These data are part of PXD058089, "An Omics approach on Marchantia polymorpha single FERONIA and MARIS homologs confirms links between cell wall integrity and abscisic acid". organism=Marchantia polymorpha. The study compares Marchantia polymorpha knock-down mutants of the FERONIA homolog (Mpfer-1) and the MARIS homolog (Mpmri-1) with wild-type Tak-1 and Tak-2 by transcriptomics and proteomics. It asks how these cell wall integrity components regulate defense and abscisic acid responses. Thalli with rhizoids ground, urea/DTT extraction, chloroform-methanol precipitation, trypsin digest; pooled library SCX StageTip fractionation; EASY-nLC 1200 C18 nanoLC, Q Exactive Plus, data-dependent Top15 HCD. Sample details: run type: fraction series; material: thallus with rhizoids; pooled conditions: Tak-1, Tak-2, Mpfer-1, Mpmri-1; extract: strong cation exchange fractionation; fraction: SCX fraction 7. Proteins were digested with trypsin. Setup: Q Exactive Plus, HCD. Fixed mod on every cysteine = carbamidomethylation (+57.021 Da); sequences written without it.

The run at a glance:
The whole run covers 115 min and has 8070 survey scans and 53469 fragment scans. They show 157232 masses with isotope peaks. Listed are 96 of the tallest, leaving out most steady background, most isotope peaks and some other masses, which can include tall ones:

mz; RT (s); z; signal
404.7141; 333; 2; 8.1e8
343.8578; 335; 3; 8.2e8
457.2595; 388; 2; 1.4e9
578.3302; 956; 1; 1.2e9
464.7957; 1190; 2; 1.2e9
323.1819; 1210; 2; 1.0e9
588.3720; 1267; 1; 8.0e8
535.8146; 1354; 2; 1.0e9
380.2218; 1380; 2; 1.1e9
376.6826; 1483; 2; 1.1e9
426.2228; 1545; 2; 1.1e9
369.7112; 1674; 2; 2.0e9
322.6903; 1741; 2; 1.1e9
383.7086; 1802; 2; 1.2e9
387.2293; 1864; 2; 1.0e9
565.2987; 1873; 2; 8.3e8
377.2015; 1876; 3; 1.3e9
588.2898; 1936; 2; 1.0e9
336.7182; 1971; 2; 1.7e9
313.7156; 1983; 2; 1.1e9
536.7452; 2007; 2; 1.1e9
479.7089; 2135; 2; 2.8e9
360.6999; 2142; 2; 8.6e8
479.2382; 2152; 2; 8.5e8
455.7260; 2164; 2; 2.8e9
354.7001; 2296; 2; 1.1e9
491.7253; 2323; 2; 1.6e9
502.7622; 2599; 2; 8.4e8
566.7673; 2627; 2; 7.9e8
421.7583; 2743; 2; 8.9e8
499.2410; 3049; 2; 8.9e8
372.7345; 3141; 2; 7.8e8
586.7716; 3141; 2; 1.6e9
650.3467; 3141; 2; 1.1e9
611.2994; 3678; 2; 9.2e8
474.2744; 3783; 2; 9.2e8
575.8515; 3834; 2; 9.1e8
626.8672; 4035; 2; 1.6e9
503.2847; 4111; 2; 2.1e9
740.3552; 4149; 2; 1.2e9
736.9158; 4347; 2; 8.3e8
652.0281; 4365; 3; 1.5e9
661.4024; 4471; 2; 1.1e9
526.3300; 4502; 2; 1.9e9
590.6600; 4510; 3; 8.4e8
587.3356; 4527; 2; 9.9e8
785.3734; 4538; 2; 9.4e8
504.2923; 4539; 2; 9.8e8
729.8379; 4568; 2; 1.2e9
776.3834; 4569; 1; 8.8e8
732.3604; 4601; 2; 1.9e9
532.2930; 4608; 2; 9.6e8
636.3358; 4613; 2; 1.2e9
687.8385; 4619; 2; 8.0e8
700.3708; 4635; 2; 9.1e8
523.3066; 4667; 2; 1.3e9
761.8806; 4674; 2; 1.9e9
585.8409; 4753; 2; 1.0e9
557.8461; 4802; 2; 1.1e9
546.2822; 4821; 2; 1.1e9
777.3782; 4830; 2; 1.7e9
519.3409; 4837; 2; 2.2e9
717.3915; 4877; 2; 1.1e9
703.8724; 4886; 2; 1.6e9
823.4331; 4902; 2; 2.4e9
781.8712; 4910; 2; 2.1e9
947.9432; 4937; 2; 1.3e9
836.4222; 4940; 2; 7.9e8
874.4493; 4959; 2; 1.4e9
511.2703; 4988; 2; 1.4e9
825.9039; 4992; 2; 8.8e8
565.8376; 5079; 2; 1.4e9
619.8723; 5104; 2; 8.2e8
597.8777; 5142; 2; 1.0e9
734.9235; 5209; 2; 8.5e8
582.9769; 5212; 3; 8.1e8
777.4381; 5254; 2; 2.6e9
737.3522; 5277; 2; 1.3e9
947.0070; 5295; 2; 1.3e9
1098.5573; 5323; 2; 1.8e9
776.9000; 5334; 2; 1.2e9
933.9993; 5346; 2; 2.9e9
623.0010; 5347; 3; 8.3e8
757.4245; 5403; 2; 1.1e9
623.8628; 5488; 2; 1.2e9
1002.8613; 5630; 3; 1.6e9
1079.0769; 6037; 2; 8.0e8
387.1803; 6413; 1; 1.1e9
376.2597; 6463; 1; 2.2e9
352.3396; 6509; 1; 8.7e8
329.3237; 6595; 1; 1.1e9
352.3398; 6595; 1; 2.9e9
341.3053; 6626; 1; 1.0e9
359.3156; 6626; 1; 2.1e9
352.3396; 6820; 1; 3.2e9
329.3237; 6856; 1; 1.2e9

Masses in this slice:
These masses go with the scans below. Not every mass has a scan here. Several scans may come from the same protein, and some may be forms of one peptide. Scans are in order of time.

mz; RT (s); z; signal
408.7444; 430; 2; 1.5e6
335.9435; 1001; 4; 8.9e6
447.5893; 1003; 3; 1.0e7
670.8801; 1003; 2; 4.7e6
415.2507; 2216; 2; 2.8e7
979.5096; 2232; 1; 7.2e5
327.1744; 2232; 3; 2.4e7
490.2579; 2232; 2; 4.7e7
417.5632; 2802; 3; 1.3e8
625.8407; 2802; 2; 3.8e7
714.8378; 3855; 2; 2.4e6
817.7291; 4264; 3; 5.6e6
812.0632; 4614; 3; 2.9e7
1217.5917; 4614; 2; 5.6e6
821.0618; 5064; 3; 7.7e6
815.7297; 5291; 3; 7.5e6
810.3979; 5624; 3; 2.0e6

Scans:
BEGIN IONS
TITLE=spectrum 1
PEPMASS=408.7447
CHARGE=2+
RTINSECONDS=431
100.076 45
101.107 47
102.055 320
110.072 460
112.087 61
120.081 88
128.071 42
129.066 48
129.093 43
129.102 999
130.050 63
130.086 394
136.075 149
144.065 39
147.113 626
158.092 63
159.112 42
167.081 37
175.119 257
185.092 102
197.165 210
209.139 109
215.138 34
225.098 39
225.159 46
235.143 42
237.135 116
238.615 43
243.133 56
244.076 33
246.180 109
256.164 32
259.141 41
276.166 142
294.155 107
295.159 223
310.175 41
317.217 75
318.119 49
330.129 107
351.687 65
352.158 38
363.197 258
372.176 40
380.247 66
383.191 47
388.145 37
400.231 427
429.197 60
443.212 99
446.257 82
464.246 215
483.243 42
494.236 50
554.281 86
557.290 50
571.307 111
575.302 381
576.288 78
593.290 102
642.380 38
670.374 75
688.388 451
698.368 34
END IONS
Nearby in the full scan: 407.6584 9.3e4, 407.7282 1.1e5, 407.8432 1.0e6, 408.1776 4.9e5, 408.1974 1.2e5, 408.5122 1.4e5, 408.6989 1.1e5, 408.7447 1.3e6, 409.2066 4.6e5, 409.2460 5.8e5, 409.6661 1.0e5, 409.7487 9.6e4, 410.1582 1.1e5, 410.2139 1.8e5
Ranked matches:
  KIEEAVK	0.99
Protein: glutamate synthase (NADH) (Mp_1g25420, A0AAF6AU64)
Labelled peaks: 101.11: a_1, 102.06: imm E, 129.10: y_1-H2O, 130.09: y_1-NH3, 147.11: y_1, 225.16: b_2-NH3, 246.18: y_2, 317.22: y_3, 330.13: EEA internal, 372.18: IEE internal, 400.23: precursor-NH3++, 429.20: EEAV internal, 443.21: IEEA internal, 446.26: y_4, 483.24: b_4-NH3, 554.28: b_5-NH3, 557.29: y_5-H2O, 571.31: b_5, 575.30: y_5, 642.38: a_6, 670.37: b_6, 688.39: y_6

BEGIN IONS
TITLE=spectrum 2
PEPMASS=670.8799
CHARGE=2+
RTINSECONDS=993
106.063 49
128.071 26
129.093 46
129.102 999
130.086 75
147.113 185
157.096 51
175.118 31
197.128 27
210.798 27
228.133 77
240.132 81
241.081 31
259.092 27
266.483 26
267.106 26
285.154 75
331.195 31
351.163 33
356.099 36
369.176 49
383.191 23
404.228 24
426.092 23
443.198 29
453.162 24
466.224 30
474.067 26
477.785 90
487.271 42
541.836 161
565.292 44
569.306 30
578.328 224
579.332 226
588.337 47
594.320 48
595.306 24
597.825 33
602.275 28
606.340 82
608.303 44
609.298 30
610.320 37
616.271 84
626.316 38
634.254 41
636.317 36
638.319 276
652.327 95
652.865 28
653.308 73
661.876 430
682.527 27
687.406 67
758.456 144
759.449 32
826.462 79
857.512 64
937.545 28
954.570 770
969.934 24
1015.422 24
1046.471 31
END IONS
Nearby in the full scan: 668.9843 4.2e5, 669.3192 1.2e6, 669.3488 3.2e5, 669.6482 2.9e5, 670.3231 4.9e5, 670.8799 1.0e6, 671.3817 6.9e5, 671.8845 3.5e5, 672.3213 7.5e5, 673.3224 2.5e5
Ranked matches:
  EEKPVAVTRPSK	0.99
Protein: glutamate synthase (NADH) (Mp_1g25420, A0AAF6AU64)
Labelled peaks: 129.10: y_1-H2O, 130.09: y_1-NH3, 147.11: y_1, 241.08: b_2-H2O, 259.09: b_2, 331.20: y_3, 369.18: b_3-H2O, 466.22: b_4-H2O, 477.79: y_9++, 541.84: y_10++, 565.29: b_5-H2O, 588.34: y_5, 597.83: b_11++, 661.88: precursor-H2O++, 687.41: y_6, 758.46: y_7, 857.51: y_8, 937.55: y_9-NH3, 954.57: y_9

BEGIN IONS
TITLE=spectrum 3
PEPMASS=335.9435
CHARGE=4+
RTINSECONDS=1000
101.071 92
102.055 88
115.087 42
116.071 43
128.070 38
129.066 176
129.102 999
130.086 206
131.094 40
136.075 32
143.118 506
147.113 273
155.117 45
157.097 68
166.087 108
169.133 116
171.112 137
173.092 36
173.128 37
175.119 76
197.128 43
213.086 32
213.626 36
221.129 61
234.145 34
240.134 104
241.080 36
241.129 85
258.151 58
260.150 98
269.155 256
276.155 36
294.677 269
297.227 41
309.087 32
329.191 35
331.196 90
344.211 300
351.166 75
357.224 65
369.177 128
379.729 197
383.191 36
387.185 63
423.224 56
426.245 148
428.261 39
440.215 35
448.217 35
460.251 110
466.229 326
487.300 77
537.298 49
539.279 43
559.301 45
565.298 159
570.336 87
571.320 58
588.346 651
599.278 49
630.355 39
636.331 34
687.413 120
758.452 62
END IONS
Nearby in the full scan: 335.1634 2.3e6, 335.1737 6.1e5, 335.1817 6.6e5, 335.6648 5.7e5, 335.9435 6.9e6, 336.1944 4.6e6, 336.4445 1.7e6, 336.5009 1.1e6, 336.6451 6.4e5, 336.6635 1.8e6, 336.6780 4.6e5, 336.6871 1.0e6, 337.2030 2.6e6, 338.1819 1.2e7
The same neutral mass as scan 2, at another charge and at about the same time. Shared peaks include scan 2's y_1, y_3, y_5, y_6 and y_7.
Ranked matches:
  EEKPVAVTRPSK	0.99
Protein: glutamate synthase (NADH) (Mp_1g25420, A0AAF6AU64)
Labelled peaks: 102.06: a_1, 129.10: y_1-H2O, 130.09: y_1-NH3, 143.12: VA-CO internal, 147.11: y_1, 157.10: y_3-H2O++, 169.13: PV-CO internal, 171.11: VA internal, 197.13: PV internal, 234.15: y_2, 241.08: b_2-H2O, 294.68: y_5++, 331.20: y_3, 344.21: y_6++, 357.22: VTR internal, 369.18: b_3-H2O, 379.73: y_7++, 387.19: b_3, 428.26: AVTR internal, 466.23: b_4-H2O, 487.30: y_4, 565.30: b_5-H2O, 570.34: y_5-H2O, 571.32: y_5-NH3, 588.35: y_5, 636.33: b_6-H2O, 687.41: y_6, 758.45: y_7

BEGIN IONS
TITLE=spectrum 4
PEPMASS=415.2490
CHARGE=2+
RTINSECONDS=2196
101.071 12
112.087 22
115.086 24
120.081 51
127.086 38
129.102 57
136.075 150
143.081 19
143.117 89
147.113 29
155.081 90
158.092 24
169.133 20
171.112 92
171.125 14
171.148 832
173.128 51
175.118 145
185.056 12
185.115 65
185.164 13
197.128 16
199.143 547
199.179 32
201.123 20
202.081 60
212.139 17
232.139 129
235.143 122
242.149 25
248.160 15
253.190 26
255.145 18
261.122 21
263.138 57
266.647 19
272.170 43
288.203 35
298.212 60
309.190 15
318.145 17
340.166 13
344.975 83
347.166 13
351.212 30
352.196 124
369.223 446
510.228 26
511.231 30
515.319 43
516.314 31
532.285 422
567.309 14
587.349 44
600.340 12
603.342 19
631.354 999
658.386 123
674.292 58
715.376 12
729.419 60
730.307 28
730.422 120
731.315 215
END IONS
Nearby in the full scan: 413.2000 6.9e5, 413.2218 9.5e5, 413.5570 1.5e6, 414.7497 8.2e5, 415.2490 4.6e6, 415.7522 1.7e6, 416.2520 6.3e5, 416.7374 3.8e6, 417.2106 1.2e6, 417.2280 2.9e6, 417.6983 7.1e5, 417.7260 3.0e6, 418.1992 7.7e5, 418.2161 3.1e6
Ranked matches:
  VVVYPPR	0.99
Protein: glutamate synthase (NADH) (Mp_1g25420, A0AAF6AU64)
Labelled peaks: 112.09: imm R-NH3, 136.08: imm Y, 158.09: y_1-NH3, 171.15: a_2, 175.12: y_1, 199.14: b_2, 235.14: VY-CO internal, 255.15: y_2-NH3, 261.12: YP internal, 263.14: VY internal, 266.65: y_4++, 272.17: y_2, 298.21: b_3, 351.21: y_3-H2O, 352.20: y_3-NH3, 369.22: y_3, 532.29: y_4, 631.35: y_5, 730.42: y_6

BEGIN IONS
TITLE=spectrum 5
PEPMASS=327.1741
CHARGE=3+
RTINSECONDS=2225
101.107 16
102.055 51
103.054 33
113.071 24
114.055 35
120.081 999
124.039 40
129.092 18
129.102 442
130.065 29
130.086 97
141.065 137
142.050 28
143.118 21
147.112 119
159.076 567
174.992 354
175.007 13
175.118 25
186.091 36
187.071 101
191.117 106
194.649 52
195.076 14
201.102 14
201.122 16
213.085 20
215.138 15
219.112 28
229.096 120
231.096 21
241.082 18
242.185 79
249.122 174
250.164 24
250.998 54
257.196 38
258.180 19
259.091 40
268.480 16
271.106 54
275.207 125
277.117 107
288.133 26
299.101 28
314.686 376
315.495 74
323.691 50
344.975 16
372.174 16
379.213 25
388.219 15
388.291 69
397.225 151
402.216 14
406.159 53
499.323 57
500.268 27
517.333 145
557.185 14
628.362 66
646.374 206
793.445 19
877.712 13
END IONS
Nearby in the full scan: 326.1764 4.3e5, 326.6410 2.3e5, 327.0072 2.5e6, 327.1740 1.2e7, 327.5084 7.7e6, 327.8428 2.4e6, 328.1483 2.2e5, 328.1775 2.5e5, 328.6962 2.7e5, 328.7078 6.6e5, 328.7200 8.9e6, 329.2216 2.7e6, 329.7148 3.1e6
Ranked matches:
  DAFEELKK	0.99
Protein: glutamate synthase (NADH) (Mp_1g25420, A0AAF6AU64)
Labelled peaks: 101.11: imm K, 102.06: imm E, 120.08: imm F, 129.10: y_1-H2O, 130.09: y_1-NH3, 147.11: y_1, 159.08: a_2, 187.07: b_2, 191.12: AF-CO internal, 194.65: y_3++, 219.11: AF internal, 231.10: EE-CO internal, 241.08: EE-H2O internal, 242.19: LK internal, 249.12: FE-CO internal, 250.16: y_4-H2O++, 257.20: y_2-H2O, 258.18: y_2-NH3, 259.09: EE internal, 275.21: y_2, 277.12: FE internal, 314.69: y_5-H2O++, 323.69: y_5++, 372.17: EEL internal, 388.22: y_6-H2O++, 388.29: y_3, 397.23: y_6++, 406.16: FEE internal, 499.32: y_4-H2O, 500.27: EELK internal, 517.33: y_4, 628.36: y_5-H2O, 646.37: y_5, 793.45: y_6

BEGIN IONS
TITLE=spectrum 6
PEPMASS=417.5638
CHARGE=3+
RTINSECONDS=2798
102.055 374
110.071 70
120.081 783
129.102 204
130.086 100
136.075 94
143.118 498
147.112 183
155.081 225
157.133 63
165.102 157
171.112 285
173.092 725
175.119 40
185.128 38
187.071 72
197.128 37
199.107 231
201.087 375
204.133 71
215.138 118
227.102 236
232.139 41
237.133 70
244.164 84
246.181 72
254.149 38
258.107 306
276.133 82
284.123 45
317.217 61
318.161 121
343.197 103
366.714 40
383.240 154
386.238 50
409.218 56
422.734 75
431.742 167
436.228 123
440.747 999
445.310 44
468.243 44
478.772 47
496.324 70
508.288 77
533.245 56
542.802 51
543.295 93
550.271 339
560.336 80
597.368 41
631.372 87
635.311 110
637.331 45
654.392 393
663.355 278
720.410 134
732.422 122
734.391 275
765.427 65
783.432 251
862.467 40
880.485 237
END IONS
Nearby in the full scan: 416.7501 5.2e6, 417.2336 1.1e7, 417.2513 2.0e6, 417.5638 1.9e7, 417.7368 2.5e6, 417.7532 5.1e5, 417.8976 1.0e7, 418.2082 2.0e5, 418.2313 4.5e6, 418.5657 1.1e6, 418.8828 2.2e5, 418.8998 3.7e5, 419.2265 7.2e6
Ranked matches:
  AEGLPEGTIHVK	0.99
Protein: glutamate synthase (NADH) (Mp_1g25420, A0AAF6AU64)
Labelled peaks: 102.06: imm E, 110.07: imm H, 129.10: y_1-H2O, 130.09: y_1-NH3, 143.12: GL-CO internal, 147.11: y_1, 171.11: GL internal, 173.09: a_2, 187.07: EG internal, 197.13: TI-H2O internal, 199.11: PE-CO internal, 201.09: b_2, 215.14: TI internal, 227.10: PE internal, 237.13: HV internal, 246.18: y_2, 258.11: b_3, 284.12: PEG internal, 383.24: y_3, 409.22: GTIH internal, 431.74: y_8-H2O++, 440.75: y_8++, 468.24: b_5, 496.32: y_4, 597.37: y_5, 635.31: PEGTIH internal, 654.39: y_6, 765.43: y_7-H2O, 783.43: y_7, 880.49: y_8

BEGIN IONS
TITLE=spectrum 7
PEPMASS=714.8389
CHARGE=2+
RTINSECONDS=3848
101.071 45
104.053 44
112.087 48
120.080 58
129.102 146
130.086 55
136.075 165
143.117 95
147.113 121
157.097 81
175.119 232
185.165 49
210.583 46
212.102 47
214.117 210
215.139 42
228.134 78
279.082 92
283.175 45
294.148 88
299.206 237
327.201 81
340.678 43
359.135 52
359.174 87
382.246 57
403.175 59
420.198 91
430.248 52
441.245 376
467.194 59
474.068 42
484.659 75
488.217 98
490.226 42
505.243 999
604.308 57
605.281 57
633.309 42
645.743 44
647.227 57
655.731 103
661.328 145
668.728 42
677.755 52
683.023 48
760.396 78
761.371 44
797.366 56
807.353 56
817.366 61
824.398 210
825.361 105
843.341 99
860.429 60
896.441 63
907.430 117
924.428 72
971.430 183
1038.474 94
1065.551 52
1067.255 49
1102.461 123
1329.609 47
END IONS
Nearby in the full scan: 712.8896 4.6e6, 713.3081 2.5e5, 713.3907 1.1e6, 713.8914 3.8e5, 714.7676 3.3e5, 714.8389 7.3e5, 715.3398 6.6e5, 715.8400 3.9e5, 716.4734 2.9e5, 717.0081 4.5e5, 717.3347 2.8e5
Ranked matches:
  VGGLMM[Oxidation]YGVPNM[Oxidation]K	0.98
Protein: glutamate synthase (NADH) (Mp_1g25420, A0AAF6AU64)
Labelled peaks: 104.05: imm M, 129.10: a_2, 130.09: y_1-NH3, 136.08: imm Y, 147.11: y_1, 157.10: b_2, 212.10: PN internal, 214.12: b_3, 228.13: GGL internal, 279.08: MM[Oxidation] internal, 294.15: y_2, 299.21: a_4, 327.20: b_4, 359.14: PNM[Oxidation] internal, 359.17: GGLM internal, 441.25: y_4-CH4SO, 467.19: M[Oxidation]YGV internal, 488.22: y_4-NH3, 505.24: y_4, 604.31: y_5, 605.28: b_6, 661.33: y_6, 760.40: y_7-CH4SO, 797.37: a_8, 807.35: b_8-H2O, 824.40: y_7, 825.36: b_8, 860.43: b_9-CH4SO, 907.43: y_8-CH4SO, 924.43: b_9, 971.43: y_8, 1038.47: y_9-CH4SO, 1102.46: y_9, 1329.61: y_12

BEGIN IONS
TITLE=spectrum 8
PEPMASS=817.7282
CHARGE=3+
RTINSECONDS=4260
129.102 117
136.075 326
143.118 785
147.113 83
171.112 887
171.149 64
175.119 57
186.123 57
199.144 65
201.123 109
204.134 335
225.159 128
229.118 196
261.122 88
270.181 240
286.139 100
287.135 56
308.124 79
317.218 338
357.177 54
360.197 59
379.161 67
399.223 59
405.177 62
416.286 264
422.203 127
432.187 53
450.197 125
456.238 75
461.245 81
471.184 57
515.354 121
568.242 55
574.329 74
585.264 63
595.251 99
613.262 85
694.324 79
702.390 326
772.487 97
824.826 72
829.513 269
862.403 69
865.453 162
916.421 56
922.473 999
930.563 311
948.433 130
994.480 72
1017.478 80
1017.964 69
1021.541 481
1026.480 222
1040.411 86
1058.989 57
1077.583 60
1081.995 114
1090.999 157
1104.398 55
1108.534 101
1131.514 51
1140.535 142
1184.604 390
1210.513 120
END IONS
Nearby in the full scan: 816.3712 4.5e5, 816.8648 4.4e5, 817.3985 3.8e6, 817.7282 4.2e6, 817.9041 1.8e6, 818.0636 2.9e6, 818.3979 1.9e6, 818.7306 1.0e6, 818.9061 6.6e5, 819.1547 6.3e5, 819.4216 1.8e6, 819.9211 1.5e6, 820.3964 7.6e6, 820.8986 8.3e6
Ranked matches:
  AVVEGVGDHGCEYM[Oxidation]TGGTVVVLGK with an M+1 precursor	0.99
Protein: glutamate synthase (NADH) (Mp_1g25420, A0AAF6AU64)
Labelled peaks: 129.10: y_1-H2O, 136.08: imm Y, 143.12: a_2, 147.11: y_1, 171.11: b_2, 171.15: VV-CO internal, 186.12: y_2-H2O, 199.14: VV internal, 201.12: TV internal, 204.13: y_2, 229.12: VE internal, 270.18: b_3, 286.14: VEG internal, 317.22: y_3, 399.22: b_4, 416.29: y_4, 515.35: y_5, 772.49: y_8, 829.51: y_9, 862.40: y_16++, 930.56: y_10, 948.43: y_18++, 994.48: y_20-CH4SO++, 1017.48: y_20-H2O++, 1026.48: y_20++, 1082.00: y_21-H2O++, 1091.00: y_21++, 1108.53: y_22-CH4SO++, 1140.54: y_22++, 1210.51: b_12

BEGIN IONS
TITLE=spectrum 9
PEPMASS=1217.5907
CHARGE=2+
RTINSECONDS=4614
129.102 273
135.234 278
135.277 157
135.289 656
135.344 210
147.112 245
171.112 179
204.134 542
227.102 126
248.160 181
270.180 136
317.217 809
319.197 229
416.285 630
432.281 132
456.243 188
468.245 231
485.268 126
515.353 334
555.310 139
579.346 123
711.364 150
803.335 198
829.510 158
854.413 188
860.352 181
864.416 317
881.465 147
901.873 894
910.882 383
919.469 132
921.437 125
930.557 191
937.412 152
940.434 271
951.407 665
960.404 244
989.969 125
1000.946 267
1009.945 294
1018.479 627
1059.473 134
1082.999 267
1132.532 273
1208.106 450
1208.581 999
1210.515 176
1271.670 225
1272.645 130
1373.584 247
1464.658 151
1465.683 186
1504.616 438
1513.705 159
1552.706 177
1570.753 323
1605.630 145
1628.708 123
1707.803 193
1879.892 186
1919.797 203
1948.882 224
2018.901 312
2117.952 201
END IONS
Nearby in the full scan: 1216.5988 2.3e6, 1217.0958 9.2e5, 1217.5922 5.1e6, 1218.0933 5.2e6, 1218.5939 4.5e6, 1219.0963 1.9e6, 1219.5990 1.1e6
Ranked matches:
  AVVEGVGDHGCEYMTGGTVVVLGK	0.99
Protein: glutamate synthase (NADH) (Mp_1g25420, A0AAF6AU64)
Labelled peaks: 129.10: y_1-H2O, 147.11: y_1, 171.11: b_2, 204.13: y_2, 270.18: b_3, 317.22: y_3, 416.29: y_4, 456.24: b_5, 515.35: y_5, 555.31: b_6, 803.34: b_15++, 829.51: y_9, 854.41: y_16++, 860.35: b_17++, 864.42: b_9, 901.87: b_18-H2O++, 910.88: b_18++, 921.44: b_10, 930.56: y_10, 940.43: y_18++, 951.41: b_19-H2O++, 960.40: b_19++, 989.97: y_19++, 1000.95: b_20-H2O++, 1009.95: b_20++, 1018.48: y_20++, 1059.47: b_21++, 1083.00: y_21++, 1132.53: y_22++, 1208.58: precursor-H2O++, 1210.52: b_12, 1373.58: b_13, 1504.62: b_14, 1570.75: y_15, 1707.80: y_16, 2018.90: b_20, 2117.95: b_21

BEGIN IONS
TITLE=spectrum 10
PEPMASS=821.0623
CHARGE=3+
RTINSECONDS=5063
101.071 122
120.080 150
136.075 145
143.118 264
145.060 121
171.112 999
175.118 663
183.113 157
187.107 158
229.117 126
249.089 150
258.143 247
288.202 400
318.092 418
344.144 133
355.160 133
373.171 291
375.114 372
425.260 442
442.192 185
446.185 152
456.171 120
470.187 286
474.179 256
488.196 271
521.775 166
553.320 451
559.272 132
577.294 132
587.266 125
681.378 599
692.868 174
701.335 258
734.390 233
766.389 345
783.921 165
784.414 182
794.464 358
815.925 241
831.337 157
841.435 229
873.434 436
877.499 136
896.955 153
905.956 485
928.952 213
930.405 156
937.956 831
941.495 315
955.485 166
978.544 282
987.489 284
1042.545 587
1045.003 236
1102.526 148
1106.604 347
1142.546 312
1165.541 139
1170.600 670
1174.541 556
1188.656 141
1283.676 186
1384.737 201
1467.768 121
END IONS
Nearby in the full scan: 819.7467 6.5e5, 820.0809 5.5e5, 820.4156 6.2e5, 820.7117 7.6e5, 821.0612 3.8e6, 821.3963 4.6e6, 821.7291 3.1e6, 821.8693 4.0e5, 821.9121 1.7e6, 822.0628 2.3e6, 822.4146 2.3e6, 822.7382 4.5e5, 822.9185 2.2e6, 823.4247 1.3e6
Ranked matches:
  IGSDDVEDVM[Oxidation]TLQTM[Oxidation]IQQHLR	0.99
Protein: glutamate synthase (NADH) (Mp_1g25420, A0AAF6AU64)
Labelled peaks: 101.07: imm Q, 143.12: a_2, 145.06: GS internal, 171.11: b_2, 175.12: y_1, 229.12: VE internal, 249.09: M[Oxidation]T internal, 258.14: b_3, 288.20: y_2, 318.09: SDD internal, 344.14: DVE internal, 355.16: b_4-H2O, 373.17: b_4, 375.11: GSDD internal, 425.26: y_3, 470.19: b_5-H2O, 488.20: b_5, 521.78: y_8++, 553.32: y_4, 559.27: a_6, 577.29: y_9-NH3++, 587.27: b_6, 681.38: y_5, 692.87: y_11++, 734.39: y_12-CH4SO++, 766.39: y_12++, 783.92: y_13-CH4SO++, 794.46: y_6, 815.93: y_13++, 831.34: b_8, 841.44: y_14-CH4SO++, 873.43: y_14++, 877.50: y_7-CH4SO, 905.96: y_15-CH4SO++, 928.95: y_15-H2O++, 930.41: b_9, 937.96: y_15++, 941.50: y_7, 955.49: y_16-CH4SO++, 978.54: y_8-CH4SO, 987.49: y_16++, 1042.55: y_8, 1045.00: y_17++, 1102.53: y_18++, 1106.60: y_9-CH4SO, 1142.55: y_20-CH4SO++, 1165.54: y_20-H2O++, 1170.60: y_9, 1174.54: y_20++, 1283.68: y_10, 1384.74: y_11, 1467.77: y_12-CH4SO

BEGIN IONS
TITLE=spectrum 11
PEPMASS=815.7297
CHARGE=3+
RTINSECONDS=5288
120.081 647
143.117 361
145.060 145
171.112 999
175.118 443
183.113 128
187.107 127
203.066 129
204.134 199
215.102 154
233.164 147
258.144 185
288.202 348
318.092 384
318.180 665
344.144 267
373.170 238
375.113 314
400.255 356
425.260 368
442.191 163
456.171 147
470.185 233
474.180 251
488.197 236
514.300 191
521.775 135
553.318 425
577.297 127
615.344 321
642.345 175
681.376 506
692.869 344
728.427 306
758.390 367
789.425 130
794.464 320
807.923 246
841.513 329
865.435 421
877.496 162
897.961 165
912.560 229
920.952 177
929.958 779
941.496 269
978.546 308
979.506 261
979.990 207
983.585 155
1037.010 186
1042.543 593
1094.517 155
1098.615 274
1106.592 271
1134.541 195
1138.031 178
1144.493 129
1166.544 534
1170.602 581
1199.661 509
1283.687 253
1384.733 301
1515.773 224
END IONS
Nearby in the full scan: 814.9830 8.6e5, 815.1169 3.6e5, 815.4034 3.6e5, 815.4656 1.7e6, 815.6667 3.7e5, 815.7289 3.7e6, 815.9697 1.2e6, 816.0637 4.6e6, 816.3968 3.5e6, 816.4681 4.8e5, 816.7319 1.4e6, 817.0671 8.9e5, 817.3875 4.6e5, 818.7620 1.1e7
Relative to scan 10, the neutral mass is about 16.00 Da lighter. Shared peaks include that scan's y_6, y_7, y_8, y_8++, y_9, y_10, y_11 and y_11++. Shifted by that mass, divided by the ion's charge: scan 10's y_12++ to 758.39, y_13++ to 807.92, y_14++ to 865.44, y_15++ to 929.96, y_17++ to 1037.01.
Ranked matches:
  IGSDDVEDVMTLQTM[Oxidation]IQQHLR	0.99
Protein: glutamate synthase (NADH) (Mp_1g25420, A0AAF6AU64)
Labelled peaks: 143.12: a_2, 145.06: GS internal, 171.11: b_2, 175.12: y_1, 187.11: DV-CO internal, 203.07: SD internal, 215.10: DV internal, 258.14: b_3, 288.20: y_2, 318.09: SDD internal, 344.14: DVE internal, 373.17: b_4, 375.11: GSDD internal, 425.26: y_3, 470.19: b_5-H2O, 488.20: b_5, 521.78: y_8++, 553.32: y_4, 642.35: y_10++, 681.38: y_5, 692.87: y_11++, 758.39: y_12++, 794.46: y_6, 807.92: y_13++, 865.44: y_14++, 877.50: y_7-CH4SO, 897.96: y_15-CH4SO++, 920.95: y_15-H2O++, 929.96: y_15++, 941.50: y_7, 978.55: y_8-CH4SO, 1037.01: y_17++, 1042.54: y_8, 1094.52: y_18++, 1134.54: y_20-CH4SO++, 1138.03: y_19++, 1166.54: y_20++, 1170.60: y_9, 1283.69: y_10, 1384.73: y_11, 1515.77: y_12

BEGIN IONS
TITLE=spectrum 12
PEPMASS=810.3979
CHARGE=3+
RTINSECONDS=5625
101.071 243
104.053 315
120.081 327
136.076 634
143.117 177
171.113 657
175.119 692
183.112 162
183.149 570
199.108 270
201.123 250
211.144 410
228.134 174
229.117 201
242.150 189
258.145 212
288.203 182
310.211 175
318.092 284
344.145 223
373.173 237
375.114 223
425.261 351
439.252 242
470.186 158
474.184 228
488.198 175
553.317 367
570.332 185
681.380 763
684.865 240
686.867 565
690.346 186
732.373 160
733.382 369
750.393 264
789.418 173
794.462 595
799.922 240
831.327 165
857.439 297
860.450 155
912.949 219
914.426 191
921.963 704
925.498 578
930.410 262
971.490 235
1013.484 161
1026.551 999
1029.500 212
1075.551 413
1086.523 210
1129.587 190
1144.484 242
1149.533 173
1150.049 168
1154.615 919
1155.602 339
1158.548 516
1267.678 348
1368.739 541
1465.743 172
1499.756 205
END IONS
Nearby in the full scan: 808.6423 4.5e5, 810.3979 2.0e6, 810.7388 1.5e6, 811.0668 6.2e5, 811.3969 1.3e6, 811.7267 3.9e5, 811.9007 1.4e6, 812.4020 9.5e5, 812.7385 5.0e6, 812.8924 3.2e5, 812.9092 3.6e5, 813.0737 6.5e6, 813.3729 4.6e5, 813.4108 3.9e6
Relative to scan 11, this peptide measures about 16.00 Da lighter. Shared peaks include that scan's b_4, b_5, y_1, y_2, y_3, y_4, y_5 and y_6. Moved by the same mass: that scan's y_7 to 925.50, y_8 to 1026.55, y_9 to 1154.62, y_10 to 1267.68, y_11 to 1368.74.
Ranked matches:
  IGSDDVEDVMTLQTMIQQHLR	0.99
Protein: glutamate synthase (NADH) (Mp_1g25420, A0AAF6AU64)
Labelled peaks: 101.07: imm Q, 104.05: imm M, 143.12: a_2, 171.11: b_2, 175.12: y_1, 201.12: VE-CO internal, 229.12: VE internal, 242.15: LQ internal, 258.15: b_3, 288.20: y_2, 318.09: SDD internal, 344.15: DVE internal, 373.17: b_4, 375.11: GSDD internal, 425.26: y_3, 470.19: b_5-H2O, 488.20: b_5, 553.32: y_4, 681.38: y_5, 684.87: y_11++, 750.39: y_12++, 794.46: y_6, 799.92: y_13++, 831.33: b_8, 857.44: y_14++, 912.95: y_15-H2O++, 921.96: y_15++, 925.50: y_7, 930.41: b_9, 971.49: y_16++, 1026.55: y_8, 1086.52: y_18++, 1144.48: b_11-H2O, 1149.53: y_20-H2O++, 1150.05: y_20-NH3++, 1154.62: y_9, 1158.55: y_20++, 1267.68: y_10, 1368.74: y_11

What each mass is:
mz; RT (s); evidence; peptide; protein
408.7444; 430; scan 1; KIEEAVK; glutamate synthase (NADH) (A0AAF6AU64)
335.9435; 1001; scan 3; EEKPVAVTRPSK; glutamate synthase (NADH) (A0AAF6AU64)
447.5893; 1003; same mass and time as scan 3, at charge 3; EEKPVAVTRPSK; glutamate synthase (NADH) (A0AAF6AU64)
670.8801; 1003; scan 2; EEKPVAVTRPSK; glutamate synthase (NADH) (A0AAF6AU64)
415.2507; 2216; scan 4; VVVYPPR; glutamate synthase (NADH) (A0AAF6AU64)
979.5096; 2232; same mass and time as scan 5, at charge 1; DAFEELKK; glutamate synthase (NADH) (A0AAF6AU64)
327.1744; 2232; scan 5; DAFEELKK; glutamate synthase (NADH) (A0AAF6AU64)
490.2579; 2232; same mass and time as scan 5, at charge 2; DAFEELKK; glutamate synthase (NADH) (A0AAF6AU64)
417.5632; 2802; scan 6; AEGLPEGTIHVK; glutamate synthase (NADH) (A0AAF6AU64)
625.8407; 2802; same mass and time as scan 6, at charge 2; AEGLPEGTIHVK; glutamate synthase (NADH) (A0AAF6AU64)
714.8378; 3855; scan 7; VGGLMM[Oxidation]YGVPNM[Oxidation]K; glutamate synthase (NADH) (A0AAF6AU64)
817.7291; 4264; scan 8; AVVEGVGDHGCEYM[Oxidation]TGGTVVVLGK with an M+1 precursor; glutamate synthase (NADH) (A0AAF6AU64)
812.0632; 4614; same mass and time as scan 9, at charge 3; AVVEGVGDHGCEYMTGGTVVVLGK; glutamate synthase (NADH) (A0AAF6AU64)
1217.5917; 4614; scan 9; AVVEGVGDHGCEYMTGGTVVVLGK; glutamate synthase (NADH) (A0AAF6AU64)
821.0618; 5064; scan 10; IGSDDVEDVM[Oxidation]TLQTM[Oxidation]IQQHLR; glutamate synthase (NADH) (A0AAF6AU64)
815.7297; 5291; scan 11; IGSDDVEDVMTLQTM[Oxidation]IQQHLR; glutamate synthase (NADH) (A0AAF6AU64)
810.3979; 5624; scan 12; IGSDDVEDVMTLQTMIQQHLR; glutamate synthase (NADH) (A0AAF6AU64)

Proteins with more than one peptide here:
- Scans 1, 2, 3, 4, 5, 6, 7, 8, 9, 10, 11 and 12: 8 peptides of glutamate synthase (NADH) (Mp_1g25420, A0AAF6AU64). These scans cover residues 1448-1459, 1497-1503, 1547-1570, 1607-1627, 1681-1688, 1727-1744 and 1923-1935 of its 2331 residues.